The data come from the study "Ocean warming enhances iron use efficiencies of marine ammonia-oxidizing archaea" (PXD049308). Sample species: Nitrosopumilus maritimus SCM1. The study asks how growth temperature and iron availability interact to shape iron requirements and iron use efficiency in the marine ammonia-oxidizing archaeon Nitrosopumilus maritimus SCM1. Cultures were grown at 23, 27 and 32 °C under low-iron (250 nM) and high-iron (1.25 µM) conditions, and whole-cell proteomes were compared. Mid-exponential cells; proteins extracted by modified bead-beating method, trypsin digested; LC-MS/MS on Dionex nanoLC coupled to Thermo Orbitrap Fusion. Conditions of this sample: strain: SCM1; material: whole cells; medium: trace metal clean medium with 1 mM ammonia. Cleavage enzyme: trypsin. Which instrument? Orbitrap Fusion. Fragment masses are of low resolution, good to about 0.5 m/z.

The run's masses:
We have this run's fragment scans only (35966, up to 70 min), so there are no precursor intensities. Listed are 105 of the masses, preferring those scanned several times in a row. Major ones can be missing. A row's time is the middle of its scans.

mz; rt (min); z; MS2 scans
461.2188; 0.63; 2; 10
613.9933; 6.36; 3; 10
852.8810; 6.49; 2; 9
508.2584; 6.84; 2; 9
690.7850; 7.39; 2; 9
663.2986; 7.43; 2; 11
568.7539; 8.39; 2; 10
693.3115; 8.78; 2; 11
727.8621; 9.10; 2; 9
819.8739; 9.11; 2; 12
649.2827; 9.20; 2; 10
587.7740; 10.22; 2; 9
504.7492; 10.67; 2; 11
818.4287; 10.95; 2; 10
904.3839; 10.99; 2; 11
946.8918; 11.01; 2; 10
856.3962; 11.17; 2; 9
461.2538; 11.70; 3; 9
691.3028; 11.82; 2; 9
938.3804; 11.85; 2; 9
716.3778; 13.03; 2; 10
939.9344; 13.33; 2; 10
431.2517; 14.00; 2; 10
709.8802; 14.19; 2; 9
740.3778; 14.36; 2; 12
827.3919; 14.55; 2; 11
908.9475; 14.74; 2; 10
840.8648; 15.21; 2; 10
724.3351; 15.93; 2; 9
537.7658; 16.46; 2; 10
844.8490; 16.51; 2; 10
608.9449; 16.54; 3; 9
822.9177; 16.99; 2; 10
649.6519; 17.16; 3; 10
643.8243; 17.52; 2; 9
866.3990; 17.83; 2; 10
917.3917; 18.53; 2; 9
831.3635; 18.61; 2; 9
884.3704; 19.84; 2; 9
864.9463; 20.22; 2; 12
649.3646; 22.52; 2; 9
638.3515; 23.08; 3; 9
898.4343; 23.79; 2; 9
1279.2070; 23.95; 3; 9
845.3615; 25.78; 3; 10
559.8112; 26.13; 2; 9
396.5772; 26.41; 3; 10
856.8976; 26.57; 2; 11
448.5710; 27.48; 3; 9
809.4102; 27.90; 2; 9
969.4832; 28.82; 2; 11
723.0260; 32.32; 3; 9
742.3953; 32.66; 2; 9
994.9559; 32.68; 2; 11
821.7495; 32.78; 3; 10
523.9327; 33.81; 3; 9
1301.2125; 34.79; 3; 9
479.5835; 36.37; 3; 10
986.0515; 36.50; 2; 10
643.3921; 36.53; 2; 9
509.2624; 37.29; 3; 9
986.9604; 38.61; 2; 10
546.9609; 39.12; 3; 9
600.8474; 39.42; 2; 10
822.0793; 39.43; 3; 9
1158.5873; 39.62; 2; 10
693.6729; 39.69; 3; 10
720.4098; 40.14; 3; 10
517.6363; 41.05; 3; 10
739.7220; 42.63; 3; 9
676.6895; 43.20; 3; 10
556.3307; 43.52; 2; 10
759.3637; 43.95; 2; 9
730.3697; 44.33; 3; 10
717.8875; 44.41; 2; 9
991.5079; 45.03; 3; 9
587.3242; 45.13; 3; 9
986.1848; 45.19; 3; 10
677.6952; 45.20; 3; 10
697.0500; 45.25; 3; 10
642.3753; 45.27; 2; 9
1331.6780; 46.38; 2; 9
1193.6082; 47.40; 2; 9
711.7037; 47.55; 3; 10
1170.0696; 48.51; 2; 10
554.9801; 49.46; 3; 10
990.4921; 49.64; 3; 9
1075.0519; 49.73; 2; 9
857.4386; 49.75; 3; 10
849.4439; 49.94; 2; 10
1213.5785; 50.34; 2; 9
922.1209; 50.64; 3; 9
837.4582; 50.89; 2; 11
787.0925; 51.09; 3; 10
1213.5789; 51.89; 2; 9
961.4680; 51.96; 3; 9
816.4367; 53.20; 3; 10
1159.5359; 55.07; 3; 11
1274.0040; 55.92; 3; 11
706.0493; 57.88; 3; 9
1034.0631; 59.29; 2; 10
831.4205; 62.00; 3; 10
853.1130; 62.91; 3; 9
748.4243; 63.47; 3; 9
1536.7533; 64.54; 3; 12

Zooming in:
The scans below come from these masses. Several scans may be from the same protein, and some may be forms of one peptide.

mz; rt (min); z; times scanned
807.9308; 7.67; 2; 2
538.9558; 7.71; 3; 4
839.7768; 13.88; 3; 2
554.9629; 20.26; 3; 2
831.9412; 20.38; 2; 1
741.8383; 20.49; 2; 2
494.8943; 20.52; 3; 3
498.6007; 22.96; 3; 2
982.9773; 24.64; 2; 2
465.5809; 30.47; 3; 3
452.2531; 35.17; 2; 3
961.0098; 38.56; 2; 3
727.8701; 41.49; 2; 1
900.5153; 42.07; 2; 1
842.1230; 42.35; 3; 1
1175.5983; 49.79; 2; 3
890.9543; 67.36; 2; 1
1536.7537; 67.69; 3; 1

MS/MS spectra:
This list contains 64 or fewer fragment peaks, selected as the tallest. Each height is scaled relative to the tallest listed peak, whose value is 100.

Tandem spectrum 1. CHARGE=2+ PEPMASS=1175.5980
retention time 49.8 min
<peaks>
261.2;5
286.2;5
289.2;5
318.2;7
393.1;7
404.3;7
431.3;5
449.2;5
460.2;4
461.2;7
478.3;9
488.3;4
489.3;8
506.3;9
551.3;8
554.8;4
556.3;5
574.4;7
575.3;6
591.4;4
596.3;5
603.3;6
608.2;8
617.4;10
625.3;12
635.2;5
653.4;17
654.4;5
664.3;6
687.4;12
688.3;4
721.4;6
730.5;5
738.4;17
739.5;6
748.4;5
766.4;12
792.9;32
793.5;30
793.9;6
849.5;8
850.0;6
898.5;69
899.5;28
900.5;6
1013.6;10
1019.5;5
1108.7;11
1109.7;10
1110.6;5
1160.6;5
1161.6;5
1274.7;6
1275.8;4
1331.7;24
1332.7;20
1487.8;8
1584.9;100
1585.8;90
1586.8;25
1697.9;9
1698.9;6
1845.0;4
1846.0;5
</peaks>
Top candidate: GYDGIFLPGVGNFDPAIQSINR
Probability correct: 99%
Also possible: nothing close
Assigned peaks: y(2) at 289.2, b(3)-H2O at 318.2, b(4) at 393.1, a(5) at 478.3, b(5)-H2O at 488.3, y(4) at 489.3, b(5) at 506.3, y(5) at 617.4, a(6) at 625.3, b(6)-H2O at 635.2, b(6) at 653.4, b(6) 13C at 654.4, y(6) at 730.5, a(7) at 738.4, b(7)-H2O at 748.4, b(7) at 766.4, y(15)²⁺ at 792.9, y(16)²⁺ at 849.5, y(8) at 898.5, y(8) 13C at 899.5, y(9) at 1013.6, b(10) at 1019.5, y(10) at 1160.6, y(11) at 1274.7, y(11) 13C at 1275.8, y(12) at 1331.7, y(12) 13C at 1332.7, y(14) at 1487.8, y(15) at 1584.9, y(15) 13C at 1585.8, y(16) at 1697.9, y(16) 13C at 1698.9

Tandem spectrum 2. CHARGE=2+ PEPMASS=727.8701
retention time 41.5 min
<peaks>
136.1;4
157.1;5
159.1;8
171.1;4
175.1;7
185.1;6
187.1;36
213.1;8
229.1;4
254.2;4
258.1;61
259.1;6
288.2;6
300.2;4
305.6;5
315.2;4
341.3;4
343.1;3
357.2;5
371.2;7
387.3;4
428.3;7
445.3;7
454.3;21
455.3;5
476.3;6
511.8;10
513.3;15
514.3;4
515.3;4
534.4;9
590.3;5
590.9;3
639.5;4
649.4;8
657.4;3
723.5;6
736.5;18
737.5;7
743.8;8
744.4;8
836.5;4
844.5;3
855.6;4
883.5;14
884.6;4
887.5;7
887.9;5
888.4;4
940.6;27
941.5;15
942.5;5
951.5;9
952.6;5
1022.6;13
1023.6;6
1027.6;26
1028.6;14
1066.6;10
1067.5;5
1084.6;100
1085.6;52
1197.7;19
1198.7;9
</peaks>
Top candidate: DAALGSGFSDFVLR
Probability correct: 99%
Also possible: nothing close
Assigned peaks: y(1)-H2O at 157.1, a(2) at 159.1, y(1) at 175.1, b(2) at 187.1, b(3) at 258.1, y(2) at 288.2, b(4) at 371.2, y(3) at 387.3, b(5) at 428.3, b(6) at 515.3, y(4) at 534.4, y(5) at 649.4, y(6) at 736.5, y(6) 13C at 737.5, y(7) at 883.5, y(7) 13C at 884.6, y(8) at 940.6, y(8) 13C at 941.5, y(9) at 1027.6, y(9) 13C at 1028.6, y(10)-H2O at 1066.6, y(10) at 1084.6, y(10) 13C at 1085.6, y(11) at 1197.7, y(11) 13C at 1198.7

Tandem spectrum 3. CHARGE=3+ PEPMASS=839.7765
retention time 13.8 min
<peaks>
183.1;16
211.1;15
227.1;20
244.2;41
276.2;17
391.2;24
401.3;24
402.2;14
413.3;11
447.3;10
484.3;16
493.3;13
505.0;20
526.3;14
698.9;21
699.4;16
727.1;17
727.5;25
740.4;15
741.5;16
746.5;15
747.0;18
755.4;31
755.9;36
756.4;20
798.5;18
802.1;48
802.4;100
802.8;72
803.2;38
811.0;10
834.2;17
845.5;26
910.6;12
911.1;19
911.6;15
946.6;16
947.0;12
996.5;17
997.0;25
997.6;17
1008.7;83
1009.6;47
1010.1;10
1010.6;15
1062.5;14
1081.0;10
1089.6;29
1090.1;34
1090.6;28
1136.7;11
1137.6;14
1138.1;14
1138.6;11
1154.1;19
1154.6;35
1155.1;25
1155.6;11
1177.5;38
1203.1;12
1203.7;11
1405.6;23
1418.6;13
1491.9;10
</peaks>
Top candidate: LPEGETAAEKPEEKPIAPEVSAPK
Probability correct: 99%
Also possible: nothing close
Assigned peaks: a(2) at 183.1, b(2) at 211.1, y(2) at 244.2, y(5)-NH3 at 484.3, y(10)²⁺ or b(10)-H2O²⁺ at 505.0, b(5) at 526.3, y(21)³⁺ at 727.1, y(7) at 727.5, a(8) at 741.5, y(14)²⁺ or b(14)-H2O²⁺ at 746.5, b(14)²⁺ at 755.4, y(8) at 798.5, y(23)³⁺ at 802.4, precursor-H2O³⁺ at 834.2, y(17)²⁺ at 910.6, y(9) at 911.6, y(19)²⁺ at 997.0, y(10) at 1008.7, y(10) 13C at 1009.6, y(21)²⁺ at 1089.6, y(11) at 1136.7, b(22)²⁺ at 1137.6, y(22)²⁺ at 1154.1, y(23)²⁺ at 1203.1, y(14) at 1491.9

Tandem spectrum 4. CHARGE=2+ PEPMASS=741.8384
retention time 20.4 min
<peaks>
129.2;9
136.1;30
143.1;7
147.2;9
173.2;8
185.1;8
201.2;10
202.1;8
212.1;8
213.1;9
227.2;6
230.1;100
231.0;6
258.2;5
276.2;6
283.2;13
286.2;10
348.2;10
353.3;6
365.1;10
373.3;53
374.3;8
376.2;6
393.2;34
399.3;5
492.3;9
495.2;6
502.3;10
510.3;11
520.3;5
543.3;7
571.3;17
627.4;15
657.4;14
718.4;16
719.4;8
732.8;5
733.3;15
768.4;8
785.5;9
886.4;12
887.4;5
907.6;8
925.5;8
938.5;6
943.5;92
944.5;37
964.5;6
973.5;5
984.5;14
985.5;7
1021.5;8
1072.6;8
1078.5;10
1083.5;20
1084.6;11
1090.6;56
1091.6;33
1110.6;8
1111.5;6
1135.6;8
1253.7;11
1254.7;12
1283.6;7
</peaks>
Top candidate: DNYFGTQFHPEK
Probability correct: 99%
Also possible: nothing close
Assigned peaks: y(1)-H2O at 129.2, immonium Y at 136.1, y(1) at 147.2, b(2)-H2O at 212.1, b(2)-NH3 at 213.1, b(2) at 230.1, y(2)-H2O at 258.2, y(2) at 276.2, a(3) at 365.1, y(3) at 373.3, y(3) 13C at 374.3, b(3)-NH3 at 376.2, b(3) at 393.2, y(4)-H2O at 492.3, y(4) at 510.3, y(10)²⁺ at 627.4, y(5) at 657.4, precursor-H2O²⁺ at 732.8, y(6)-NH3 at 768.4, y(6) at 785.5, y(7) at 886.4, y(7) 13C at 887.4, y(8)-H2O at 925.5, y(8) at 943.5, y(8) 13C at 944.5, b(8) at 973.5, y(9)-H2O at 1072.6, y(9) at 1090.6, y(9) 13C at 1091.6, b(9) at 1110.6, b(9) 13C at 1111.5, y(10) at 1253.7

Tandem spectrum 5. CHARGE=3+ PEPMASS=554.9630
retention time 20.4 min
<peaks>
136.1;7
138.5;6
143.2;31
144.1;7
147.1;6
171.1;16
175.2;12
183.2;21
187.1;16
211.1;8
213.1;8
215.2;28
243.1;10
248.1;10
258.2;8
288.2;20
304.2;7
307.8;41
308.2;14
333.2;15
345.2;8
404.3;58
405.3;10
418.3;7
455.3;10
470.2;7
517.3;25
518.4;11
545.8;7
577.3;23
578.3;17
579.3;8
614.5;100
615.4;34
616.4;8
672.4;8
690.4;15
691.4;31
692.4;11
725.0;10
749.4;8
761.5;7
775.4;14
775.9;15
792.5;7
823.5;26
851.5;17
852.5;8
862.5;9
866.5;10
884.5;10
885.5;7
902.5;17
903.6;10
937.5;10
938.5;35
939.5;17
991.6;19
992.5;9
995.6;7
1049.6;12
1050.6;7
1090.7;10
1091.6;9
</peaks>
Top candidate: ITDDKVETFPIAGTR
Probability correct: 99%
Also possible: nothing close
Assigned peaks: y(1) at 175.2, a(2) at 187.1, b(2) at 215.2, y(2)-H2O at 258.2, y(6)²⁺ at 307.8, y(3) at 333.2, y(4) at 404.3, y(4) 13C at 405.3, y(5) at 517.3, y(5) 13C at 518.4, y(10)²⁺ at 545.8, y(6) at 614.5, y(6) 13C at 615.4, b(6) at 672.4, y(13)²⁺ at 725.0, y(7) at 761.5, y(14)²⁺ at 775.4, y(8) at 862.5, b(8)-H2O at 884.5, b(8) at 902.5, b(8) 13C at 903.6, y(9) at 991.6, y(9) 13C at 992.5, b(9) at 1049.6, b(9) 13C at 1050.6, y(10) at 1090.7

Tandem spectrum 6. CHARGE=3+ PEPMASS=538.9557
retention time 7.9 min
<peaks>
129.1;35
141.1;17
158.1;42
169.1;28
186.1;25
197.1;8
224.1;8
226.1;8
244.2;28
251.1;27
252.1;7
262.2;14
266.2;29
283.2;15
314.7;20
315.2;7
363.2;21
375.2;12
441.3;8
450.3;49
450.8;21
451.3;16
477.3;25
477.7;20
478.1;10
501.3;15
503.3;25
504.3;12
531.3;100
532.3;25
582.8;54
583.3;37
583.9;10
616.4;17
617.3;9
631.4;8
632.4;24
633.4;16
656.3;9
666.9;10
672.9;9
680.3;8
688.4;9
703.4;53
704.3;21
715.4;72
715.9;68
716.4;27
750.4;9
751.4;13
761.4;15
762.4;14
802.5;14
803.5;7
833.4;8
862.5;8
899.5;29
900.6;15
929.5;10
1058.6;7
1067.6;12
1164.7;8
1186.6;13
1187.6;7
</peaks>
Top candidate: NAPPAPPAPVSDEKPK
Probability correct: 99%
Also possible: nothing close
Assigned peaks: y(1)-H2O at 129.1, a(2) at 158.1, b(2)-NH3 at 169.1, b(2) at 186.1, y(2) at 244.2, y(4)²⁺ at 251.1, b(3)-NH3 at 266.2, b(3) at 283.2, b(4)-NH3 at 363.2, y(8)-H2O²⁺ at 441.3, y(8)²⁺ at 450.3, y(4) at 501.3, b(6)-NH3 at 531.3, b(6)-NH3 13C at 532.3, y(11)²⁺ at 582.8, y(5) at 616.4, y(5) 13C at 617.3, y(13)²⁺ at 666.9, y(6) at 703.4, y(6) 13C at 704.3, y(14)²⁺ at 715.4, y(15)²⁺ at 751.4, y(7) at 802.5, y(7) 13C at 803.5, y(8) at 899.5, y(8) 13C at 900.6, y(10) at 1067.6, y(11) at 1164.7

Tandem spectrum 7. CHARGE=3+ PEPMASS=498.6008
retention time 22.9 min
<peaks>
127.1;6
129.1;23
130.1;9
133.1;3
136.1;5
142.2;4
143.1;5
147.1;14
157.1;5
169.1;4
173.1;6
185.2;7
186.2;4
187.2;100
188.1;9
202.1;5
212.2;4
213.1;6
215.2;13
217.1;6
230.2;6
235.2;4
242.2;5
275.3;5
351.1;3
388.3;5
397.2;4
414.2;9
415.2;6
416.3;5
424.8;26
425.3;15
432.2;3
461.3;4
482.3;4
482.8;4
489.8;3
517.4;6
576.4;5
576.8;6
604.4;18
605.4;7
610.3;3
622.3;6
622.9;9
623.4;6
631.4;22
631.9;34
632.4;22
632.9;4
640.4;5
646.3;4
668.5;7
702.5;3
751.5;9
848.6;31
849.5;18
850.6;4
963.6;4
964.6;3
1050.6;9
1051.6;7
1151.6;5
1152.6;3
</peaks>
Top candidate: TIQTSDPFSELKK
Probability correct: 99%
Also possible: nothing close
Assigned peaks: y(1)-H2O at 129.1, y(1) at 147.1, a(2) at 187.2, b(2) at 215.2, y(2) at 275.3, y(3) at 388.3, y(7)²⁺ at 424.8, y(8)²⁺ at 482.3, y(4) at 517.4, y(10)²⁺ at 576.4, y(5) at 604.4, y(5) 13C at 605.4, y(11)-H2O²⁺ at 631.4, y(11)²⁺ at 640.4, b(6) at 646.3, y(6) at 751.5, y(7) at 848.6, y(7) 13C at 849.5, y(8) at 963.6, y(9) at 1050.6, y(9) 13C at 1051.6, y(10) at 1151.6, y(10) 13C at 1152.6

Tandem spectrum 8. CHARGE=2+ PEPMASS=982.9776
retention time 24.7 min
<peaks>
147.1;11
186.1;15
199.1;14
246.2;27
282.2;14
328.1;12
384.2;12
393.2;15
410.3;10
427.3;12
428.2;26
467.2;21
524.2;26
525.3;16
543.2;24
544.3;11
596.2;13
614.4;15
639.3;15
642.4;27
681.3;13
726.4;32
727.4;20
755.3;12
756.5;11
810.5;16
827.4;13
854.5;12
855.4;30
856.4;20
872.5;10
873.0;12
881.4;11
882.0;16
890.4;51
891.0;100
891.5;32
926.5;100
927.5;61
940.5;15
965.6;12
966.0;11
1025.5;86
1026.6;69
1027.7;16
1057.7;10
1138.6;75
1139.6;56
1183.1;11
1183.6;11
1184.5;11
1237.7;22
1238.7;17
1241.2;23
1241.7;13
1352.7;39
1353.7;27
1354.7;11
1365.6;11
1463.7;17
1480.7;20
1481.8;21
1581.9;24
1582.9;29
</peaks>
Top candidate: ANPTTQDVIVAESDYDVK
Probability correct: 99%
Also possible: nothing close
Assigned peaks: y(1) at 147.1, b(2) at 186.1, y(2) at 246.2, b(4) at 384.2, b(5)-H2O at 467.2, y(4) at 524.2, b(6)-NH3 at 596.2, y(5) at 639.3, y(6) at 726.4, b(8)-NH3 at 810.5, b(8) at 827.4, y(7) at 855.4, y(7) 13C at 856.4, y(16)²⁺ at 890.4, y(8) at 926.5, y(8) 13C at 927.5, b(9) at 940.5, y(9) at 1025.5, y(9) 13C at 1026.6, y(10) at 1138.6, y(10) 13C at 1139.6, y(11) at 1237.7, y(11) 13C at 1238.7, y(12) at 1352.7, y(12) 13C at 1353.7, y(13)-NH3 at 1463.7, y(13) at 1480.7, y(13) 13C at 1481.8, y(14) at 1581.9

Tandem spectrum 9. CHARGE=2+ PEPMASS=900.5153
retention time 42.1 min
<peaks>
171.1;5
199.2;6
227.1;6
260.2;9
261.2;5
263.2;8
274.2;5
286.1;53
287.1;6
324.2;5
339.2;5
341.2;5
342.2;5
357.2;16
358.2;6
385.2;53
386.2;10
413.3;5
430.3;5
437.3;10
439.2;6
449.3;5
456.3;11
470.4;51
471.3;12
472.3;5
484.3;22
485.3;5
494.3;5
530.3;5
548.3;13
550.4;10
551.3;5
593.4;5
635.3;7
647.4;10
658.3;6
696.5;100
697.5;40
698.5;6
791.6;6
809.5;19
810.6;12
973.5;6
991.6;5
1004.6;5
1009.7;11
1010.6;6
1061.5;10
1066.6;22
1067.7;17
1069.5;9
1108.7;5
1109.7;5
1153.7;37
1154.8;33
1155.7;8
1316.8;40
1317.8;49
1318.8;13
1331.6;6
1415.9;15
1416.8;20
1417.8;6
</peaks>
Top candidate: ADVVVYSGSLIPEPILK
Probability correct: 99%
Also possible: nothing close
Assigned peaks: y(2) at 260.2, b(3) at 286.1, a(4) at 357.2, b(4) at 385.2, b(4) 13C at 386.2, a(5) at 456.3, y(4) at 470.4, y(4) 13C at 471.3, b(5) at 484.3, b(5) 13C at 485.3, b(6) at 647.4, y(6) at 696.5, y(6) 13C at 697.5, y(7) at 809.5, y(7) 13C at 810.6, b(10)-H2O at 973.5, b(10) at 991.6, y(9) at 1009.7, y(9) 13C at 1010.6, y(10) at 1066.6, y(10) 13C at 1067.7, y(11) at 1153.7, y(11) 13C at 1154.8, y(12) at 1316.8, y(13) at 1415.9

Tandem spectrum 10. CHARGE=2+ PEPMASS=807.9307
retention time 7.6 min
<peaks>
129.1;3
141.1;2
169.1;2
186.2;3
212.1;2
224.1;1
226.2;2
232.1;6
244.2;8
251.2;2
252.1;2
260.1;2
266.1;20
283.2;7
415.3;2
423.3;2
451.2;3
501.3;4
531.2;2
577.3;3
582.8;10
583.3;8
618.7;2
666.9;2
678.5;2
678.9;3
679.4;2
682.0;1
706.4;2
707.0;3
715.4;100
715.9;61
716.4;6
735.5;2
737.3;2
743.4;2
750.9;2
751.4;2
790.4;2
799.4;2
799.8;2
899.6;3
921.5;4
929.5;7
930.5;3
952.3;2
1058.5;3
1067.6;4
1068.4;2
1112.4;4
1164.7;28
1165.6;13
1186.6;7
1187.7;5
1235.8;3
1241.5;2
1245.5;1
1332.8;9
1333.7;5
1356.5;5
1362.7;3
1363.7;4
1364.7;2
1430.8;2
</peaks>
Same neutral mass as scan 6, in a different charge state and at about the same time. Shared peaks include that scan's b(3), y(2), y(4), y(8), y(10), y(11), y(11)²⁺ and y(14)²⁺.
Top candidate: NAPPAPPAPVSDEKPK
Probability correct: 99%
Also possible: nothing close
Assigned peaks: y(1)-H2O at 129.1, b(2)-NH3 at 169.1, b(2) at 186.2, y(2)-H2O at 226.2, y(2) at 244.2, b(3)-NH3 at 266.1, b(3) at 283.2, b(5) at 451.2, y(4) at 501.3, y(11)²⁺ at 582.8, y(14)-H2O²⁺ at 706.4, y(14)²⁺ at 715.4, b(8) at 716.4, y(15)²⁺ at 750.9, y(8) at 899.6, y(10) at 1067.6, y(10) 13C at 1068.4, y(11) at 1164.7, y(11) 13C at 1165.6, y(12) at 1235.8, y(13) at 1332.8, y(13) 13C at 1333.7

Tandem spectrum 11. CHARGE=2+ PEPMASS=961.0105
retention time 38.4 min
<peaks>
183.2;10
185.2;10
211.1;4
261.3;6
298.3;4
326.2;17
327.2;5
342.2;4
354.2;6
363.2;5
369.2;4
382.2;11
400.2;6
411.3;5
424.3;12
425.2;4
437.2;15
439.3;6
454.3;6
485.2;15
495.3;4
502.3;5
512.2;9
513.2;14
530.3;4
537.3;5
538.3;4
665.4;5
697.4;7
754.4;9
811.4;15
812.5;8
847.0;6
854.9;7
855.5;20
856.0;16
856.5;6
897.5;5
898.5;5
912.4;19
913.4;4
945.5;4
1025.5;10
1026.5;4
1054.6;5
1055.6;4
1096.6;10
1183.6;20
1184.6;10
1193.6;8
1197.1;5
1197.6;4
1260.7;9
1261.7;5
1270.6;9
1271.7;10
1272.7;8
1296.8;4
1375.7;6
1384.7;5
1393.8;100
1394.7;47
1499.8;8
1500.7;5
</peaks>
Top candidate: VIPLDLSENQFQIYNK
Probability correct: 90%
Also possible: nothing close
Assigned peaks: a(2) at 185.2, y(2) at 261.3, y(3) at 424.3, y(3) 13C at 425.2, y(4) at 537.3, y(5) at 665.4, y(14)²⁺ at 854.9, y(8) at 1054.6, y(8) 13C at 1055.6, y(9) at 1183.6, y(9) 13C at 1184.6, y(10) at 1270.6, b(12) at 1384.7

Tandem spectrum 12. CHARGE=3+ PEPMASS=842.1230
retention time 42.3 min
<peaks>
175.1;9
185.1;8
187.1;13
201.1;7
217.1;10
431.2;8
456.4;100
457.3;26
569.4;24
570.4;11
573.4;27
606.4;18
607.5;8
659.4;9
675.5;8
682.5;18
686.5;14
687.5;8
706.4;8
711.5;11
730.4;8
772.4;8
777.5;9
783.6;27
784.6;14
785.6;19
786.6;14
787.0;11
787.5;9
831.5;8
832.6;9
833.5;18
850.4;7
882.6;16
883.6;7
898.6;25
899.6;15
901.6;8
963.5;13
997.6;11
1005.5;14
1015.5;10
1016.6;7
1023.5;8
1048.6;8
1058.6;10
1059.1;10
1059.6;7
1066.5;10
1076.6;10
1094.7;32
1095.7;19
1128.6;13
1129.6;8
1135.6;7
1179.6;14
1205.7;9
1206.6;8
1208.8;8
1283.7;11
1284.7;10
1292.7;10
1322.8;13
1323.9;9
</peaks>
Top candidate: SQEGKEEGLGIINGDVIVLPDTLK
Probability correct: 90%
Also possible: nothing close
Assigned peaks: y(5) at 573.4, b(6) at 659.4, y(6) at 686.5, y(6) 13C at 687.5, y(7) at 785.6, y(16)-H2O²⁺ at 831.5, y(8) at 898.6, y(8) 13C at 899.6, y(9) at 997.6, b(10) at 1015.5, b(10) 13C at 1016.6, y(10)-H2O at 1094.7, b(11) at 1128.6, b(11) 13C at 1129.6, y(12) at 1283.7, y(12) 13C at 1284.7

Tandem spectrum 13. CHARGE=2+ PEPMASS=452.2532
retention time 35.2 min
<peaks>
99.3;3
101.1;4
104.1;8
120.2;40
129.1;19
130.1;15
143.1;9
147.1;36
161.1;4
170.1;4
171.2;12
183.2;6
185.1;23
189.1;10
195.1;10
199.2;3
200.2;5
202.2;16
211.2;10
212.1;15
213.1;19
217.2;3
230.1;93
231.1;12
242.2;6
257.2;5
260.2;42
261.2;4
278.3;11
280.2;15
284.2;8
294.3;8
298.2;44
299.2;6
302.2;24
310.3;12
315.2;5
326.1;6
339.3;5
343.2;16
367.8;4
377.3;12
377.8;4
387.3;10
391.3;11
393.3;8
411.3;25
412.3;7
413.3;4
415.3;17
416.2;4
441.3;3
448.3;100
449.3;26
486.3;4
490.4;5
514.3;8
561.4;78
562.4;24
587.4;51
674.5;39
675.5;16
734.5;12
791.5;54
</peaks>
Top candidate: DNLLGMLK
Probability correct: 99%
Also possible: nothing close
Assigned peaks: immonium M at 104.1, y(1)-H2O at 129.1, y(1) at 147.1, a(2) at 202.2, b(2)-H2O at 212.1, b(2)-NH3 at 213.1, b(2) at 230.1, y(2)-H2O at 242.2, y(2) at 260.2, a(3) at 315.2, b(3)-NH3 at 326.1, b(3) at 343.2, y(3) at 391.3, y(4) at 448.3, y(4) 13C at 449.3, y(5) at 561.4, y(5) 13C at 562.4, y(6) at 674.5, y(6) 13C at 675.5

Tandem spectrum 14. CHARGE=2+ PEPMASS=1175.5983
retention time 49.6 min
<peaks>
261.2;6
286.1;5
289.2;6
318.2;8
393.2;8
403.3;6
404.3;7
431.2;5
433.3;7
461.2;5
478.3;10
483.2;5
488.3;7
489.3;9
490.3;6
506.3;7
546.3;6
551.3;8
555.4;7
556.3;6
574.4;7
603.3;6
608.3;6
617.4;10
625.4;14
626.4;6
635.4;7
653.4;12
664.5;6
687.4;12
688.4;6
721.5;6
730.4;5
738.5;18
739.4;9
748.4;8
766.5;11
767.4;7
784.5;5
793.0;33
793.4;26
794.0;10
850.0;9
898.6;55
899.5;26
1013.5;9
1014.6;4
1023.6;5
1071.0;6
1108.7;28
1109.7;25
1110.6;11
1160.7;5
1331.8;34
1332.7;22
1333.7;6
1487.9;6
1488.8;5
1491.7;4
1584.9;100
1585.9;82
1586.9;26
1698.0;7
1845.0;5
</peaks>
The same precursor as scan 1 and at about the same time. The peaks in common include scan 1's y(8), y(9), y(10), y(12), y(14), y(15), y(15)²⁺ and y(16).
Top candidate: GYDGIFLPGVGNFDPAIQSINR
Probability correct: 99%
Also possible: nothing close
Assigned peaks: y(2) at 289.2, b(3)-H2O at 318.2, b(4) at 393.2, a(5) at 478.3, b(5)-H2O at 488.3, y(4) at 489.3, b(5) at 506.3, y(5) at 617.4, a(6) at 625.4, b(6)-H2O at 635.4, b(6) at 653.4, y(6) at 730.4, a(7) at 738.5, b(7)-H2O at 748.4, b(7) at 766.5, y(7)-NH3 at 784.5, y(15)²⁺ at 793.0, y(8) at 898.6, y(8) 13C at 899.5, y(9) at 1013.5, y(9) 13C at 1014.6, y(10) at 1160.7, y(12) at 1331.8, y(12) 13C at 1332.7, y(14) at 1487.9, y(14) 13C at 1488.8, y(15) at 1584.9, y(15) 13C at 1585.9, y(16) at 1698.0

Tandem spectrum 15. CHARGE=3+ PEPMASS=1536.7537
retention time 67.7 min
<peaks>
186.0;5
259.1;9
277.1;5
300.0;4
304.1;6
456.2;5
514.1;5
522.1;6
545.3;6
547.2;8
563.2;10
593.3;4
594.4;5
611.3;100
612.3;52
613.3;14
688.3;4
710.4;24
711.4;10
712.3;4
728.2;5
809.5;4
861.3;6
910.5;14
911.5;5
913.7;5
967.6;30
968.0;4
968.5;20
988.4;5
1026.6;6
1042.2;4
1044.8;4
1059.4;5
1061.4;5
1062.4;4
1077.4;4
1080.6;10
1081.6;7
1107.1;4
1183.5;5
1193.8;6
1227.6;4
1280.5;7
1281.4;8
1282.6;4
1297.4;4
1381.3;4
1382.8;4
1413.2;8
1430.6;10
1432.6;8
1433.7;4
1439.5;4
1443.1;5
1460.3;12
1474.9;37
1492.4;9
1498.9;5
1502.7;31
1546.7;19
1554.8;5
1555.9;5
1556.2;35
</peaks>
Top candidate: unidentified

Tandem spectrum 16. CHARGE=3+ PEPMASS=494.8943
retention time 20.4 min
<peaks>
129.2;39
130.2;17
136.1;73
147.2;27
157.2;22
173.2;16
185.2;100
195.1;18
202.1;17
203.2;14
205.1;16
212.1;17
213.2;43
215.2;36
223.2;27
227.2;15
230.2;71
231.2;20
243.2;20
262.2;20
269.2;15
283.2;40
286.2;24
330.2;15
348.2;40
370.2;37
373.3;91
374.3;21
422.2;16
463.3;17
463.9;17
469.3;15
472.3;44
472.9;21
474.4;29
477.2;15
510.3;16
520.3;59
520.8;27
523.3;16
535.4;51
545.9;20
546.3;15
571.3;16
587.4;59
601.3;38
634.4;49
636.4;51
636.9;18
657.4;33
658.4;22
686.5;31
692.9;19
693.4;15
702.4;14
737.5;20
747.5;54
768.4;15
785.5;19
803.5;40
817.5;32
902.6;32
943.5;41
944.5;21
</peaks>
Same neutral mass as scan 4, at another charge and at about the same time. The peaks in common include that scan's b(2), y(1), y(3), y(4), y(5), y(6) and y(8).
Top candidate: DNYFGTQFHPEK
Probability correct: 99%
Also possible: nothing close
Assigned peaks: y(1)-H2O at 129.2, immonium Y at 136.1, y(1) at 147.2, a(2) at 202.1, b(2)-H2O at 212.1, b(2) at 230.2, y(3) at 373.3, y(3) 13C at 374.3, y(8)²⁺ at 472.3, y(4) at 510.3, b(4)-NH3 at 523.3, y(9)²⁺ at 545.9, y(5) at 657.4, y(6) at 785.5, y(8) at 943.5, y(8) 13C at 944.5

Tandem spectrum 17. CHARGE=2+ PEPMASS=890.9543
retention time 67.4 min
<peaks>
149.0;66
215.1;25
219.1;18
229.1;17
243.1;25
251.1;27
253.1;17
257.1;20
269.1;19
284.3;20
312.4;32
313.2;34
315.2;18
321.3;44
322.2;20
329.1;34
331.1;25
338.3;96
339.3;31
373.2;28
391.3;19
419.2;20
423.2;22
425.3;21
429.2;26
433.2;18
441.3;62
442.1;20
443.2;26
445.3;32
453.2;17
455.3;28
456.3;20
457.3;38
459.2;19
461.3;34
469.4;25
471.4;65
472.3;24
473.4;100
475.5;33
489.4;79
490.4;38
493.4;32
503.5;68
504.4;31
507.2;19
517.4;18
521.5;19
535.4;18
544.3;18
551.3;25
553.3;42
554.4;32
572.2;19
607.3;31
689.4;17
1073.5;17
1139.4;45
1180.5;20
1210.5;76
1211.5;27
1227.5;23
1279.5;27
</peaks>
Top candidate: ELGYASSAELAAALTEGK
Probability correct: 60%
Also possible: nothing close
Assigned peaks: a(2) at 215.1, b(2) at 243.1, y(3)-H2O at 315.2, b(4)-H2O at 445.3, y(7) at 689.4, y(11) at 1073.5

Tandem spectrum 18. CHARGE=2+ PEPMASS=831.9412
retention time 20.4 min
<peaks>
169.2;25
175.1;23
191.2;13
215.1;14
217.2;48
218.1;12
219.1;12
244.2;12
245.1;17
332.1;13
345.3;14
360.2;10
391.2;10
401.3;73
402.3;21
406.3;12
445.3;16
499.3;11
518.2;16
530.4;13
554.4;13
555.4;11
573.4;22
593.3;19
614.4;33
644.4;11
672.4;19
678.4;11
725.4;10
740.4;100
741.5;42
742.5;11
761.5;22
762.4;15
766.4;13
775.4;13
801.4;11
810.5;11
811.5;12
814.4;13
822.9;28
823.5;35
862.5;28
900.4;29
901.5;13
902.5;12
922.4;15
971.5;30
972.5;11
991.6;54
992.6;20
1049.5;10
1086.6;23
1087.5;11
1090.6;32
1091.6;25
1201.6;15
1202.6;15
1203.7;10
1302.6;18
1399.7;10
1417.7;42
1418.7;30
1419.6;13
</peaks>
The same neutral mass as scan 5, at another charge and at about the same time. Recurring here: that scan's b(9), y(1), y(6), y(7), y(8), y(9), y(10) and y(14)²⁺.
Top candidate: ITDDKVETFPIAGTR
Probability correct: 99%
Also possible: nothing close
Assigned peaks: y(1) at 175.1, b(2) at 215.1, b(7)²⁺ at 401.3, b(4) at 445.3, y(5)-H2O at 499.3, b(5) at 573.4, y(6) at 614.4, a(6) at 644.4, b(6) at 672.4, y(7) at 761.5, y(14)²⁺ at 775.4, b(7) at 801.4, precursor-H2O²⁺ at 822.9, y(8) at 862.5, y(9) at 991.6, y(9) 13C at 992.6, b(9) at 1049.5, y(10) at 1090.6, y(10) 13C at 1091.6

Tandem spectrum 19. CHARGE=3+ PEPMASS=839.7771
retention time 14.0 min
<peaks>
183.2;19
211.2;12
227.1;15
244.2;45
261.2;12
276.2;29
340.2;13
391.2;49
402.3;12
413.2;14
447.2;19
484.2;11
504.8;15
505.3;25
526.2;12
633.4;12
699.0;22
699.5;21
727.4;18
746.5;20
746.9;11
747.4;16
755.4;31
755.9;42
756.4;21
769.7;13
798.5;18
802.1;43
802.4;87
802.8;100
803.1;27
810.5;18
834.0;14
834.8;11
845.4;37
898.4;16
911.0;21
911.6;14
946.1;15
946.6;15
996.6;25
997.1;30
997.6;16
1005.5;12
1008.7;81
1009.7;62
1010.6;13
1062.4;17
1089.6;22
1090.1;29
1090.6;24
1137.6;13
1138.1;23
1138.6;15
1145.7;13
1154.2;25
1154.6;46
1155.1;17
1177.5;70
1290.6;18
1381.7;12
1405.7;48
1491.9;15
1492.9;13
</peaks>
Same precursor as scan 3 and at about the same time. Recurring here: scan 3's y(8), y(9), y(10), y(14), y(19)²⁺, y(21)²⁺, y(22)²⁺ and y(23)³⁺.
Top candidate: LPEGETAAEKPEEKPIAPEVSAPK
Probability correct: 99%
Also possible: nothing close
Assigned peaks: a(2) at 183.2, b(2) at 211.2, y(2)-NH3 at 227.1, y(2) at 244.2, b(3) at 340.2, y(4) at 402.3, y(5)-NH3 at 484.2, y(10)²⁺ or b(10)-H2O²⁺ at 504.8, b(5) at 526.2, y(12)²⁺ at 633.4, y(7) at 727.4, y(14)²⁺ or b(14)-H2O²⁺ at 746.5, b(14)²⁺ at 755.4, y(8) at 798.5, y(23)³⁺ at 802.4, y(15)²⁺ at 810.5, precursor-H2O³⁺ at 834.0, b(9) at 898.4, y(9) at 911.6, y(18)²⁺ at 946.1, y(19)²⁺ at 996.6, y(10) at 1008.7, y(10) 13C at 1009.7, y(21)²⁺ at 1089.6, b(22)²⁺ at 1137.6, y(22)²⁺ at 1154.2, b(13) at 1381.7, y(14) at 1491.9, y(14) 13C at 1492.9

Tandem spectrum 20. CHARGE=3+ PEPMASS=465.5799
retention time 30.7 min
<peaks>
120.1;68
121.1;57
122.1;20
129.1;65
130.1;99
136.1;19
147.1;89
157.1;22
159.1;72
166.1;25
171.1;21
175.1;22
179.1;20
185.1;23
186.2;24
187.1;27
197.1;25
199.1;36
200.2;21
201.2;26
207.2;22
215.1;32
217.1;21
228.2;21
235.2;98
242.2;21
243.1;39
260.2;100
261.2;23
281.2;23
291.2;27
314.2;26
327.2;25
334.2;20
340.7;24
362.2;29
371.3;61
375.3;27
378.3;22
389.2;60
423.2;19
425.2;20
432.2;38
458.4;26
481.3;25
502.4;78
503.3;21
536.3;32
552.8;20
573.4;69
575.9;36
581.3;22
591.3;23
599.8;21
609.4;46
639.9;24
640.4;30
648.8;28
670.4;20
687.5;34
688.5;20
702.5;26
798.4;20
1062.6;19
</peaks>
Top candidate: VPHMGWNALEIK
Probability correct: 99%
Also possible: nothing close
Assigned peaks: y(1)-H2O at 129.1, y(1) at 147.1, immonium W at 159.1, b(2)-H2O at 179.1, b(2) at 197.1, y(2)-H2O at 242.2, y(2) at 260.2, b(3) at 334.2, y(3) at 389.2, y(4) at 502.4, y(4) 13C at 503.3, y(5) at 573.4, y(10)²⁺ at 599.8, y(11)²⁺ at 648.8, y(6)-NH3 at 670.4, y(6) at 687.5

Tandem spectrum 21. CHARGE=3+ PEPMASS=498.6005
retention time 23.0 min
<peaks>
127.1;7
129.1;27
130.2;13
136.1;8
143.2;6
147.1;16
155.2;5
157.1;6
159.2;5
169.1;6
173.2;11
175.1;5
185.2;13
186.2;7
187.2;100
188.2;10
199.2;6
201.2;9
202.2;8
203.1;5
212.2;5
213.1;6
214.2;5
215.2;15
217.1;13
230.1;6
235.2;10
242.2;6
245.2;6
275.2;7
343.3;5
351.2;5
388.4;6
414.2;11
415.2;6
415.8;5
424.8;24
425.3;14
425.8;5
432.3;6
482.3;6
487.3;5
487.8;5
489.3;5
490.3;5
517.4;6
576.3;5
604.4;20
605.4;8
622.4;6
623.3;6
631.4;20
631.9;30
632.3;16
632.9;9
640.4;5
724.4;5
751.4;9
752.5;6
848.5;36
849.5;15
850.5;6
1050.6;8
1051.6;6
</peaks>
The same precursor as scan 7 and at about the same time. The peaks in common include scan 7's y(5), y(6), y(7), y(7)²⁺, y(8)²⁺, y(9), y(10)²⁺ and y(11)²⁺.
Top candidate: TIQTSDPFSELKK
Probability correct: 99%
Also possible: nothing close
Assigned peaks: y(1)-H2O at 129.1, y(1) at 147.1, a(2) at 187.2, b(2) at 215.2, y(2) at 275.2, b(3) at 343.3, y(3) at 388.4, y(7)-H2O²⁺ at 415.8, y(7)²⁺ at 424.8, y(8)²⁺ at 482.3, b(9)²⁺ at 489.3, y(4) at 517.4, y(10)²⁺ at 576.3, y(5) at 604.4, y(5) 13C at 605.4, y(11)-H2O²⁺ at 631.4, y(11)²⁺ at 640.4, y(6) at 751.4, y(7) at 848.5, y(7) 13C at 849.5, y(9) at 1050.6, y(9) 13C at 1051.6

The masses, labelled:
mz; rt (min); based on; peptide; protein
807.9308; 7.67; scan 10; NAPPAPPAPVSDEKPK; Cytochrome b/b6 domain (A9A4Y5)
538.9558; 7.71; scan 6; NAPPAPPAPVSDEKPK; Cytochrome b/b6 domain (A9A4Y5)
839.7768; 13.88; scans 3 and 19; LPEGETAAEKPEEKPIAPEVSAPK; Cytochrome b/b6 domain (A9A4Y5)
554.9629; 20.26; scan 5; ITDDKVETFPIAGTR; anthranilate synthase (A9A296)
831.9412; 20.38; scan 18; ITDDKVETFPIAGTR; anthranilate synthase (A9A296)
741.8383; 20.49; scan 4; DNYFGTQFHPEK; hisH
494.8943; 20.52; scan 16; DNYFGTQFHPEK; hisH
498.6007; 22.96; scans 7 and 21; TIQTSDPFSELKK; anthranilate synthase (A9A296)
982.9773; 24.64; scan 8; ANPTTQDVIVAESDYDVK; hisH
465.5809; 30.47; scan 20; VPHMGWNALEIK; hisH
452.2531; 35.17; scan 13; DNLLGMLK; rpl30
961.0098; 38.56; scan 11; VIPLDLSENQFQIYNK; anthranilate synthase (A9A296)
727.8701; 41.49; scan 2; DAALGSGFSDFVLR; Cytochrome b/b6 domain (A9A4Y5)
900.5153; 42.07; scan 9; ADVVVYSGSLIPEPILK; Precorrin-4 C11-methyltransferase (A9A550)
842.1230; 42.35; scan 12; SQEGKEEGLGIINGDVIVLPDTLK; hisH
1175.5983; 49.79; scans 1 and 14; GYDGIFLPGVGNFDPAIQSINR; hisH
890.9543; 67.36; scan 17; ELGYASSAELAAALTEGK (uncertain); rpl30, if the peptide is right
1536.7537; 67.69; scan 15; unknown; -

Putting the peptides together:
- Scans 1, 4, 8, 12, 14, 16 and 20: 5 peptides of Imidazole glycerol phosphate synthase subunit HisH (hisH, A9A5X2). These scans cover residues 39-60, 88-123, 146-163 and 171-182 of its 200 residues.
- Scans 2, 3, 6, 10 and 19: 3 peptides of Cytochrome b/b6 domain (Nmar_1543, A9A4Y5). These scans cover residues 177-190, 454-469 and 485-508 of its 531 residues.
- Scans 5, 7, 11, 18 and 21: 3 peptides of anthranilate synthase (Nmar_0911, A9A296). These scans cover residues 11-26, 77-89 and 256-270 of its 449 residues.